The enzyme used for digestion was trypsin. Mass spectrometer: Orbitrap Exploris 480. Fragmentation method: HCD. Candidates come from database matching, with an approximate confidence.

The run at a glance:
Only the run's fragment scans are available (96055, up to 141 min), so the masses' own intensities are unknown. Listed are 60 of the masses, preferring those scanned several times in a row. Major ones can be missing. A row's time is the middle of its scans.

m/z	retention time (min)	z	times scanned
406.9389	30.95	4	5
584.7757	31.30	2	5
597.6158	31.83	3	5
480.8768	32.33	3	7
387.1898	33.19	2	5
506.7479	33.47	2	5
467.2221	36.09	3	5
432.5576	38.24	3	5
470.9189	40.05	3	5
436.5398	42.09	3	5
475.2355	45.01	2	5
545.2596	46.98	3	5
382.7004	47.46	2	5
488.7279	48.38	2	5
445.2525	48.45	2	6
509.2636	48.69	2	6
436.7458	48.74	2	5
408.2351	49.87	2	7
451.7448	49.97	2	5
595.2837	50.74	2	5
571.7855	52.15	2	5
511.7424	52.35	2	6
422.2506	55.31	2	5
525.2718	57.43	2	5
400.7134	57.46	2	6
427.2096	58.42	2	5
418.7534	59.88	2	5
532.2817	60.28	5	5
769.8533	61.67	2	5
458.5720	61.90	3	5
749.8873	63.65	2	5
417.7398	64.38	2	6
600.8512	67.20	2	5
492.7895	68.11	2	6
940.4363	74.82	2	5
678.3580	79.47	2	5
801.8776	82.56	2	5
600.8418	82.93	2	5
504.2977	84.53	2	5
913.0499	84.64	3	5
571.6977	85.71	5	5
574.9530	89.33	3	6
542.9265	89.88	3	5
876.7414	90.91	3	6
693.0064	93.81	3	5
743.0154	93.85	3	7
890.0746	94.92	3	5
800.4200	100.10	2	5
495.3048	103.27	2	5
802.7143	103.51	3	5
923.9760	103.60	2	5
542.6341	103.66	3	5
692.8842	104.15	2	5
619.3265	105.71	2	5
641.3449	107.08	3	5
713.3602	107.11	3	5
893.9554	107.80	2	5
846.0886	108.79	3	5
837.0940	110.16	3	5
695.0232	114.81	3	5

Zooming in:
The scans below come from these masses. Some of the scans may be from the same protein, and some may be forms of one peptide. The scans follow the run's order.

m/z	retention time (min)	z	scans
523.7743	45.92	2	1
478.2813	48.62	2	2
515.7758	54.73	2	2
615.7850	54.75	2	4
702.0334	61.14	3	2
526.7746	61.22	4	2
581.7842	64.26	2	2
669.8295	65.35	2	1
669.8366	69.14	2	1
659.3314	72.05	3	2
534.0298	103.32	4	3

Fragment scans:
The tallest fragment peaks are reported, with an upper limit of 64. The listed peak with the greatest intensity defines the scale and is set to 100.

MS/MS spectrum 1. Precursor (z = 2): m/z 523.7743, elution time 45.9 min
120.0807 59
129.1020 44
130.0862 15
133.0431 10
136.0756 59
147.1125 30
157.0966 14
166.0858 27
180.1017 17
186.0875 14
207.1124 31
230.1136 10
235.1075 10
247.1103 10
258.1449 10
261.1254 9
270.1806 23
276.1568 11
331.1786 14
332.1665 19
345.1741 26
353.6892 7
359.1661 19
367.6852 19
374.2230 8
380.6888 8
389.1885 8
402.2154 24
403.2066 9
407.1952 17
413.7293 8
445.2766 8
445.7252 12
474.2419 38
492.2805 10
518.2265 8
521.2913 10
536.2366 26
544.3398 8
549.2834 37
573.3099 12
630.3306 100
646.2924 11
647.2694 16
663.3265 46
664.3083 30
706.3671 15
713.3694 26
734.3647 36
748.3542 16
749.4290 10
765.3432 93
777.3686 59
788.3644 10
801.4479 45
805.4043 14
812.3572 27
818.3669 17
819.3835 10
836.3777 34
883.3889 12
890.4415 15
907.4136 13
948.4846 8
Peptide matches:
* GVIM(+15.99)GVANNR (prob. 99%)
Source protein: Enoyl-[acyl-carrier-protein] reductase [NADH] (fabI2, Q1MKJ7, Rhizobium johnstonii)
Fragment annotation: 129.10 a2, 157.10 b2, 270.18 b3, 389.19 y7 2+, 403.21 y3, 413.73 y8-CH4SO 2+, 445.73 y8 2+, 474.24 b5, 573.31 b6, 630.33 y6, 713.37 y7-CH4SO, 777.37 y7, 890.44 y8
Another precursor seems to contribute: VM(+15.99)EQVGAGIK (2+), giving 147.11 y1, 247.11 b2, 445.28 y5, 788.36 b8, 801.45 y8, 948.48 y9

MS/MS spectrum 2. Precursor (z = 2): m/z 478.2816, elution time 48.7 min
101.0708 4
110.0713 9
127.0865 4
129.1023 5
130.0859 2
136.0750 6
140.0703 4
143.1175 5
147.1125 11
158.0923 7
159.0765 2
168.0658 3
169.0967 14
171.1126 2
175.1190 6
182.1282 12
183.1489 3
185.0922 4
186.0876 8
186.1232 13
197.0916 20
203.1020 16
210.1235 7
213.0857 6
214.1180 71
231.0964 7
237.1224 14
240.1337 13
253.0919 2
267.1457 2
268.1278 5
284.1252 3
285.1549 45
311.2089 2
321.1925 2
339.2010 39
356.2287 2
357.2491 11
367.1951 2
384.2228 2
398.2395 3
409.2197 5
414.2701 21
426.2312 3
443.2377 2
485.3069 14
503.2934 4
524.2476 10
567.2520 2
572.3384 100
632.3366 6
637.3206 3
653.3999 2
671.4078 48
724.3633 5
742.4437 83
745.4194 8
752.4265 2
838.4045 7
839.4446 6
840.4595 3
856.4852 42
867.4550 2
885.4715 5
Peptide matches:
* VNAVSAGPIK (prob. 99%)
Source protein: Enoyl-[acyl-carrier-protein] reductase [NADH] (fabI2, Q1MKJ7, Rhizobium johnstonii)
Fragment annotation: 129.10 y1-H2O, 130.09 y1-NH3, 143.12 int(AV-CO), 147.11 y1, 158.09 int(NA-CO), 159.08 int(SA), 171.11 int(AV), 186.09 int(NA), 186.12 a2, 197.09 b2-NH3, 214.12 b2, 267.15 b3-H2O, 268.13 b3-NH3, 285.15 b3, 339.20 int(AGPI), 356.23 a4, 357.25 y3, 367.20 b4-NH3, 384.22 b4, 414.27 y4, 485.31 y5, 572.34 y6, 653.40 y7-H2O, 671.41 y7, 742.44 y8, 856.49 y9
Another precursor seems to contribute: TEIDHNSIDYAR (3+), giving 175.12 y1, 231.10 b2, 409.22 y3, 524.25 y4, 724.36 y6, 838.40 y7

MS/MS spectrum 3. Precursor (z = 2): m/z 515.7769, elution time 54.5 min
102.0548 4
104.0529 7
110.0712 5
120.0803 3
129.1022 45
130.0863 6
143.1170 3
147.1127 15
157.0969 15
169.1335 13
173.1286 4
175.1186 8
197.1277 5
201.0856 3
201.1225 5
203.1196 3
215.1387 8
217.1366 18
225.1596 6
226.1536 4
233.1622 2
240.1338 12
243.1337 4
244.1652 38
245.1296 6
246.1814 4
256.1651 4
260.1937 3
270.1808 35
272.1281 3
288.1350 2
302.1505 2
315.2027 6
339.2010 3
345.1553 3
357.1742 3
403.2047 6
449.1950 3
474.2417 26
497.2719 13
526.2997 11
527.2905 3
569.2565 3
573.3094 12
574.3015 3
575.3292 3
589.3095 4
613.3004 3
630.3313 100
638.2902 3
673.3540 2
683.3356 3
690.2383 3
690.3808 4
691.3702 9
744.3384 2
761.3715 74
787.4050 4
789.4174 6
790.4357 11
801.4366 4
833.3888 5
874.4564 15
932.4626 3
Relative to scan 1, this peptide measures about 15.99 Da lighter. The peaks in common include that scan's b2, b3, y3 and y6. Shifted by that mass: scan 1's y7 to 761.37, y8 to 874.46.
Peptide matches:
* GVIMGVANNR (prob. 99%)
Source protein: Enoyl-[acyl-carrier-protein] reductase [NADH] (fabI2, Q1MKJ7, Rhizobium johnstonii)
Fragment annotation: 104.05 imm(M), 129.10 a2, 157.10 b2, 175.12 y1, 217.14 int(IM-CO), 245.13 int(IM), 270.18 b3, 288.14 int(MGV), 302.15 int(IMG), 403.20 y3, 474.24 y4, 573.31 y5, 613.30 y6-NH3, 630.33 y6, 744.34 y7-NH3, 761.37 y7, 874.46 y8

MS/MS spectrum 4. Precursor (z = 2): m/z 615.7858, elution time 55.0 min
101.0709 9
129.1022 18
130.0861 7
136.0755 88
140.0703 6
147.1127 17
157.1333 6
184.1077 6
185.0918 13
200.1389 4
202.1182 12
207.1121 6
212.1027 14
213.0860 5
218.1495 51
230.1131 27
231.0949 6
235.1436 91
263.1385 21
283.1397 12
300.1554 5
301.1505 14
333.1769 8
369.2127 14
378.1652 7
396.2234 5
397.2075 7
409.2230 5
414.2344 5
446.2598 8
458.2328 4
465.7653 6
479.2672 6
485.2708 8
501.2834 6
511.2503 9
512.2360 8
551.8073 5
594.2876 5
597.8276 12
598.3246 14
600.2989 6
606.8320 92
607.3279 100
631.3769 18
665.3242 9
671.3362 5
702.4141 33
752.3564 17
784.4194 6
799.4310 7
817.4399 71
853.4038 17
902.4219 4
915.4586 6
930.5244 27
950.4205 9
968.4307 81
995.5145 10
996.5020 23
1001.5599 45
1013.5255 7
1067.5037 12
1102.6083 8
Peptide matches:
* YVDTSADNFAK (prob. 99%)
Source protein: Enoyl-[acyl-carrier-protein] reductase [NADH] (fabI2, Q1MKJ7, Rhizobium johnstonii)
Fragment annotation: 129.10 y1-H2O, 130.09 y1-NH3, 136.08 imm(Y), 147.11 y1, 200.14 y2-H2O, 218.15 y2, 235.14 a2, 263.14 b2, 378.17 b3, 594.29 y5, 665.32 y6, 752.36 y7, 853.40 y8, 950.42 y9-H2O, 968.43 y9, 1067.50 y10

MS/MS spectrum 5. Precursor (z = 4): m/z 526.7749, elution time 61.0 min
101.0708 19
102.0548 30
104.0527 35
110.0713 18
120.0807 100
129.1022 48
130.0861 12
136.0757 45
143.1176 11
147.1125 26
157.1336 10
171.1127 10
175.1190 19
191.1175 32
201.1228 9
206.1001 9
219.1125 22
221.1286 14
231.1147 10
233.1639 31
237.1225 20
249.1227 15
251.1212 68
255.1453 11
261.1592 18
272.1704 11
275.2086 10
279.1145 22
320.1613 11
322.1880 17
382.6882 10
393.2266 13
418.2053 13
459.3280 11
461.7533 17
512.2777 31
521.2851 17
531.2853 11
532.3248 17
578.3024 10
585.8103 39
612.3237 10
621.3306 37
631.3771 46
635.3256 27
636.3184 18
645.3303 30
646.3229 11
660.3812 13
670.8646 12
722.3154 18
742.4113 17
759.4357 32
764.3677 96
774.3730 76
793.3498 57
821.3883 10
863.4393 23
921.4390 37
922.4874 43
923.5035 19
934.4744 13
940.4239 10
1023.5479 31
Peptide matches:
* AIHAQGGEVAFTYQGDALKK (prob. 99%)
Source protein: Enoyl-[acyl-carrier-protein] reductase [NADH] (fabI2, Q1MKJ7, Rhizobium johnstonii)
Fragment annotation: 101.07 imm(Q), 102.05 imm(E), 110.07 imm(H), 120.08 imm(F), 129.10 y1-H2O, 130.09 y1-NH3, 136.08 imm(Y), 143.12 int(VA-CO), 147.11 y1, 157.13 a2, 171.11 int(VA), 191.12 int(AF-CO), 219.11 int(AF), 221.13 int(FT-CO), 231.11 int(FT-H2O), 249.12 int(FT), 275.21 y2, 320.16 int(AFT), 322.19 b3, 382.69 b8 2+, 393.23 b4, 459.33 y4, 461.75 y8 2+, 512.28 y9 2+, 521.29 b5, 578.30 b6, 585.81 y10 2+, 612.32 y11-H2O 2+, 621.33 y11 2+, 631.38 y6, 635.33 b7, 670.86 y12 2+, 742.41 y7-NH3, 759.44 y7, 764.37 b8, 863.44 b9, 934.47 b10, 1023.55 y9
Another precursor seems to contribute: MFENLQDR (2+), giving 175.12 y1, 279.11 b2, 418.21 y3, 531.29 y4, 645.33 y5, 774.37 y6, 921.44 y7

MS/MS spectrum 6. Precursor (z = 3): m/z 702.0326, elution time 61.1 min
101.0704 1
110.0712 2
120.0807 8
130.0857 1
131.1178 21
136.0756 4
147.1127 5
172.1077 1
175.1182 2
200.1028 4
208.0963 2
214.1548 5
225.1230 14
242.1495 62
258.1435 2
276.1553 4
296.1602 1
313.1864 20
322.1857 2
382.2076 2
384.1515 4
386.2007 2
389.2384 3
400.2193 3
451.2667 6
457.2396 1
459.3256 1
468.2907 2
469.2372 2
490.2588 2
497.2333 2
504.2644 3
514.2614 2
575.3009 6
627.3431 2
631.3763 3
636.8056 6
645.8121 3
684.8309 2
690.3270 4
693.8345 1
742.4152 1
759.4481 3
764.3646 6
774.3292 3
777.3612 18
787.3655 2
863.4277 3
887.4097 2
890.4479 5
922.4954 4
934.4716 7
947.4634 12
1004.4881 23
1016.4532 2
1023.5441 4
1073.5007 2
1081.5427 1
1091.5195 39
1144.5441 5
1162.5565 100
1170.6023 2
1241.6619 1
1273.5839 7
The same neutral mass as scan 5, at another charge and at about the same time. Shared peaks include that scan's b3, b8, b9, b10, y1, y4, y6 and y9.
Peptide matches:
* AIHAQGGEVAFTYQGDALKK (prob. 90%)
Source protein: Enoyl-[acyl-carrier-protein] reductase [NADH] (fabI2, Q1MKJ7, Rhizobium johnstonii)
Fragment annotation: 101.07 imm(Q), 110.07 imm(H), 120.08 imm(F), 130.09 y1-NH3, 136.08 imm(Y), 147.11 y1, 322.19 b3, 459.33 y4, 631.38 y6, 742.42 y7-NH3, 764.36 b8, 863.43 b9, 922.50 y8, 934.47 b10, 1023.54 y9, 1081.54 b11, 1170.60 y10, 1241.66 y11
Another precursor seems to contribute: IQASGGLSDADIEK (2+), giving 242.15 b2, 276.16 y2, 313.19 b3, 389.24 y3, 400.22 b4, 457.24 b5, 504.26 y4, 514.26 b6, 575.30 y5, 627.34 b7, 690.33 y6, 777.36 y7, 890.45 y8, 947.46 y9, 1004.49 y10, 1091.52 y11, 1162.56 y12

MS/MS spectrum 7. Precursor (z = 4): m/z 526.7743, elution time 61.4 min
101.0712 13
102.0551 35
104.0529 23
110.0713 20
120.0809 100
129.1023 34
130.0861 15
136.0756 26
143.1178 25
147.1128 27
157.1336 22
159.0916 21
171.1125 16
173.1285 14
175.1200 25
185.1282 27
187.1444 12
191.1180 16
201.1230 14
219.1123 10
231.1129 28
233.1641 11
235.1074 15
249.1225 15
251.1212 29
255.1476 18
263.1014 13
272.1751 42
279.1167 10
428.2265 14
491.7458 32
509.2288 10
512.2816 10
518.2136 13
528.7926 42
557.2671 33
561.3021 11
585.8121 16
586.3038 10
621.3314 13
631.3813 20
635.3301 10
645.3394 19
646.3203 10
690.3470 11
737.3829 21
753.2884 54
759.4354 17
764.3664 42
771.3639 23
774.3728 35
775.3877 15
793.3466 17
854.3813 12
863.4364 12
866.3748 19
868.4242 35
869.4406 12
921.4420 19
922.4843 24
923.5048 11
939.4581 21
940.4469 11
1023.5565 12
The same precursor as scan 5 and at about the same time. The peaks in common include that scan's b9, y1, y6, y7, y9, y9 2+, y10 2+ and y11 2+.
Peptide matches:
* AIHAQGGEVAFTYQGDALKK (prob. 99%)
Source protein: Enoyl-[acyl-carrier-protein] reductase [NADH] (fabI2, Q1MKJ7, Rhizobium johnstonii)
Fragment annotation: 101.07 imm(Q), 102.06 imm(E), 110.07 imm(H), 120.08 imm(F), 129.10 y1-H2O, 130.09 y1-NH3, 136.08 imm(Y), 147.11 y1, 157.13 a2, 185.13 b2, 512.28 y9 2+, 585.81 y10 2+, 621.33 y11 2+, 631.38 y6, 635.33 b7, 759.44 y7, 764.37 b8, 863.44 b9, 922.48 y8, 1023.56 y9

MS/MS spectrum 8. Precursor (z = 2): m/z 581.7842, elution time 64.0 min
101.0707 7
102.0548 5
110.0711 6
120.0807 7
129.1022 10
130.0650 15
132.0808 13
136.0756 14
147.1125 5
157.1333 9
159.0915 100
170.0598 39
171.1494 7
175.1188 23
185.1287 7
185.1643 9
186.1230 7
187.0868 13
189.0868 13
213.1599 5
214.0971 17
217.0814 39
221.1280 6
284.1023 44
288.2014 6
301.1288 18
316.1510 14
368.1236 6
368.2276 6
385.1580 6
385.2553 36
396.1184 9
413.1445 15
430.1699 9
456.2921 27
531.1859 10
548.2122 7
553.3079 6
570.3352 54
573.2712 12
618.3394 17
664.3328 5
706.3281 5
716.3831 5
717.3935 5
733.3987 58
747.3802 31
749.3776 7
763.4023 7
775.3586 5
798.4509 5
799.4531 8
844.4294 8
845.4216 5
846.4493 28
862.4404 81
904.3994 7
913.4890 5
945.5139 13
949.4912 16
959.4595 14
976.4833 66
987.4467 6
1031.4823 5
Peptide matches:
* WNEYNAPLR (prob. 99%)
Source protein: Enoyl-[acyl-carrier-protein] reductase [NADH] (fabI2, Q1MKJ7, Rhizobium johnstonii)
Fragment annotation: 102.05 imm(E), 136.08 imm(Y), 159.09 imm(W), 175.12 y1, 284.10 b2-NH3, 288.20 y2, 301.13 b2, 368.23 y3-NH3, 385.26 y3, 413.14 b3-NH3, 430.17 b3, 456.29 y4, 553.31 y5-NH3, 570.34 y5, 573.27 prec-NH3 2+, 733.40 y6, 844.43 y7-H2O, 845.42 y7-NH3, 862.44 y7, 959.46 y8-NH3, 976.48 y8
Another precursor seems to contribute: SEVVEGC(+57.02)IIR (2+), giving 217.08 b2, 316.15 b3, 618.34 y5, 747.38 y6, 846.45 y7, 945.51 y8

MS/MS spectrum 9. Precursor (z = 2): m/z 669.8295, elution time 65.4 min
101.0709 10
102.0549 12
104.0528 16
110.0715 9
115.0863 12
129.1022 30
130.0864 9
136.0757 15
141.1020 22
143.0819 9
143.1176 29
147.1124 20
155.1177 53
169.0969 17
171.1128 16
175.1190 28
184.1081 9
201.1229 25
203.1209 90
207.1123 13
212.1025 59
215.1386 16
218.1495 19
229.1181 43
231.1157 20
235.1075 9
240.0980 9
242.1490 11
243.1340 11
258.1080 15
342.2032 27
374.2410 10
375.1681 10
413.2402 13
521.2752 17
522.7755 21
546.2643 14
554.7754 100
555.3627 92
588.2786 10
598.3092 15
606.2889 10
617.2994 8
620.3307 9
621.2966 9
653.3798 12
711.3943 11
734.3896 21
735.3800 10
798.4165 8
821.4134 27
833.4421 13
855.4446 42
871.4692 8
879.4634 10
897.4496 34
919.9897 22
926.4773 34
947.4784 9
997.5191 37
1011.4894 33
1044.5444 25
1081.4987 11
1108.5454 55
Peptide matches:
* VMPNYNVM(+15.99)GVAK (prob. 99%)
Source protein: Enoyl-[acyl-carrier-protein] reductase [NADH] (fabI2, Q1MKJ7, Rhizobium johnstonii)
Fragment annotation: 104.05 imm(M), 129.10 y1-H2O, 130.09 y1-NH3, 136.08 imm(Y), 147.11 y1, 201.12 y2-NH3, 203.12 a2, 218.15 y2, 231.12 b2, 374.24 y4, 375.17 int(PNY), 521.28 y5, 522.78 y10-CH4SO 2+, 546.26 y10-NH3 2+, 554.78 y10 2+, 588.28 int(PNYNV), 734.39 y7, 897.45 y8, 1011.49 y9, 1044.54 y10-CH4SO, 1108.55 y10
Another precursor seems to contribute: DLLAAGSLSAGHAR (2+), giving 175.12 y1, 229.12 b2, 342.20 b3, 413.24 b4, 598.31 y6, 798.42 y8, 855.44 y9, 926.48 y10, 997.52 y11

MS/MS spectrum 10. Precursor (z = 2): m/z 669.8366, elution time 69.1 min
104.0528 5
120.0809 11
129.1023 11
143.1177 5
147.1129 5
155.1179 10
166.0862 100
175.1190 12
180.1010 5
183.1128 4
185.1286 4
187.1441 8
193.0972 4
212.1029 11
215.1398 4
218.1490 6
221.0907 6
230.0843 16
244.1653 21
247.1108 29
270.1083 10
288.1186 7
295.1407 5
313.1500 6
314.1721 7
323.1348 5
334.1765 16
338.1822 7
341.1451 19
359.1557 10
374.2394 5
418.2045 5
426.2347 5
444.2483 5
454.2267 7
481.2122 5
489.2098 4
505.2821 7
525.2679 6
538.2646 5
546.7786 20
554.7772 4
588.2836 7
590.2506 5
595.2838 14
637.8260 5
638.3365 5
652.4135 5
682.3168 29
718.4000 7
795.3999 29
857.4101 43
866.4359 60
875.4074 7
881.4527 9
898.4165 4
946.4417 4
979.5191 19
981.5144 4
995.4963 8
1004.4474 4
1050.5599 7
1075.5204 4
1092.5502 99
The same precursor as scan 9, but 4 min later. A modification may sit on another residue here, which would move the fragments between the two sites. The peaks in common include scan 9's y1, y2 and y4.
Peptide matches:
* VM(+15.99)PNYNVMGVAK (prob. 90%)
Source protein: Enoyl-[acyl-carrier-protein] reductase [NADH] (fabI2, Q1MKJ7, Rhizobium johnstonii)
Fragment annotation: 104.05 imm(M), 129.10 y1-H2O, 147.11 y1, 183.11 b2-CH4SO, 218.15 y2, 247.11 b2, 374.24 y4, 489.21 int(PNYN), 505.28 y5, 538.26 y10-NH3 2+, 546.78 y10 2+, 881.45 y8, 995.50 y9, 1075.52 y10-NH3, 1092.55 y10
Another precursor seems to contribute: EGTAIALSGAEYR (2+), giving 175.12 y1, 288.12 b3, 338.18 y2, 359.16 b4, 595.28 y5, 682.32 y6, 795.40 y7, 866.44 y8, 979.52 y9, 1050.56 y10

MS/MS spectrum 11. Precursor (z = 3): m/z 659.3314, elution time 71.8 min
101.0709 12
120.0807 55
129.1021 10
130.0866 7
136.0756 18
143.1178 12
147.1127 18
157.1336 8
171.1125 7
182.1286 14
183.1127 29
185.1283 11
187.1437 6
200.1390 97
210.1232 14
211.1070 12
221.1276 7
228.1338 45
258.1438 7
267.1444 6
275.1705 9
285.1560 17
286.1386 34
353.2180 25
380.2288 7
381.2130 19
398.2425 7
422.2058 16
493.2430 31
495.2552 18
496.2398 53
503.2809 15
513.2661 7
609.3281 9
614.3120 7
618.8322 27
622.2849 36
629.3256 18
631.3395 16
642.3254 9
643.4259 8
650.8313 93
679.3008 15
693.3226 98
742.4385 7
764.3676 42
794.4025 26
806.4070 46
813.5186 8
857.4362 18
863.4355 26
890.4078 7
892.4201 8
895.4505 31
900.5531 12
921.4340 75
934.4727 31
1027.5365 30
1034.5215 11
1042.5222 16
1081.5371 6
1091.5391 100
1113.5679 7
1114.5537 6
Relative to scan 7, this peptide measures about 128.10 Da lighter. Shared peaks include that scan's b2, b8, b9 and y1. Shifted by that mass: scan 7's y6 to 503.28 (y5 here), y7 to 631.34 (y6 here), y8 to 794.40 (y7 here), y9 to 895.45 (y8 here).
Peptide matches:
* AIHAQGGEVAFTYQGDALK (prob. 99%)
Source protein: Enoyl-[acyl-carrier-protein] reductase [NADH] (fabI2, Q1MKJ7, Rhizobium johnstonii)
Fragment annotation: 101.07 imm(Q), 120.08 imm(F), 129.10 y1-H2O, 130.09 y1-NH3, 136.08 imm(Y), 147.11 y1, 157.13 a2, 185.13 b2, 286.14 int(GEV), 503.28 y5, 614.31 y6-NH3, 631.34 y6, 764.37 b8, 794.40 y7, 863.44 b9, 895.45 y8, 934.47 b10, 1042.52 y9, 1081.54 b11
Another precursor seems to contribute: QVGLDIAEAM(+15.99)QK (2+), giving 228.13 b2, 275.17 y2, 285.16 b3, 398.24 b4, 422.21 y3, 493.24 y4, 513.27 b5, 622.28 y5, 693.32 y6, 806.41 y7, 921.43 y8, 1034.52 y9, 1091.54 y10

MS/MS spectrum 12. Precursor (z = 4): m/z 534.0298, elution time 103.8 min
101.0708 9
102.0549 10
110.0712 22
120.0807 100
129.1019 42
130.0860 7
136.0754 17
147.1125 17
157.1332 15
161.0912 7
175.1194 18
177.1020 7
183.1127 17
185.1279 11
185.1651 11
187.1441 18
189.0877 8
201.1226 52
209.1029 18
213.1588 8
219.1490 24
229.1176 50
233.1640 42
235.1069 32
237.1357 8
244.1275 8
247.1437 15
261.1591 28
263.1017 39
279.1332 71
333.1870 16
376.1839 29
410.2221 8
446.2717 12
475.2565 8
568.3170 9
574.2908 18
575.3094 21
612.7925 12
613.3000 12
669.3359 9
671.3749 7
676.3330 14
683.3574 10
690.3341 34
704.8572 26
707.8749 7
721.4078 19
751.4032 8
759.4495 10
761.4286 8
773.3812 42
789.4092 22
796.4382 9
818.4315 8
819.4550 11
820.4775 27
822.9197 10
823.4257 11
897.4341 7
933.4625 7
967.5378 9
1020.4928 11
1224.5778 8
Peptide matches:
* IDFLVHAIGFSDKDELTGR (prob. 99%)
Source protein: Enoyl-[acyl-carrier-protein] reductase [NADH] (fabI2, Q1MKJ7, Rhizobium johnstonii)
Fragment annotation: 102.05 imm(E), 110.07 imm(H), 120.08 imm(F), 157.13 int(AI-CO), 175.12 y1, 185.13 int(AI), 185.17 int(LV-CO), 201.12 a2, 209.10 int(HA), 213.16 int(LV), 229.12 b2, 233.16 int(FL-CO), 235.11 int(FS), 237.14 int(VH), 244.13 int(DK), 261.16 int(FL), 263.10 int(DF), 333.19 y3, 376.18 b3, 446.27 y4, 475.26 int(DFLV), 575.31 y5, 612.79 y11 2+, 613.30 y11 2+ 13C, 669.34 y12 2+, 690.33 y6, 704.86 y13 2+, 773.38 y14 2+, 796.44 b7, 818.43 y7, 822.92 y15 2+, 823.43 y15 2+ 13C, 933.46 y8, 1020.49 y9, 1224.58 y11

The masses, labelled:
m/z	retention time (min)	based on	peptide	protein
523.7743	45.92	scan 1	GVIM(+15.99)GVANNR	fabI2
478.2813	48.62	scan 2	VNAVSAGPIK	fabI2
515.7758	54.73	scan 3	GVIMGVANNR	fabI2
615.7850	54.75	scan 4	YVDTSADNFAK	fabI2
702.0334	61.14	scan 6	AIHAQGGEVAFTYQGDALKK	fabI2
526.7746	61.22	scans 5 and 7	AIHAQGGEVAFTYQGDALKK	fabI2
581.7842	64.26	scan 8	WNEYNAPLR	fabI2
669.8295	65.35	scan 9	VMPNYNVM(+15.99)GVAK	fabI2
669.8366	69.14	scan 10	VM(+15.99)PNYNVMGVAK	fabI2
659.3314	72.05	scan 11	AIHAQGGEVAFTYQGDALK	fabI2
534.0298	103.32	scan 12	IDFLVHAIGFSDKDELTGR	fabI2

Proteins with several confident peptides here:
- Scans 1, 2, 3, 4, 5, 6, 7, 8, 9, 10, 11 and 12: 8 peptides of Enoyl-[acyl-carrier-protein] reductase [NADH] (fabI2, Q1MKJ7, Rhizobium johnstonii). These scans cover residues 13-22, 31-50, 89-118, 155-166, 187-196 and 212-220 of its 272 residues.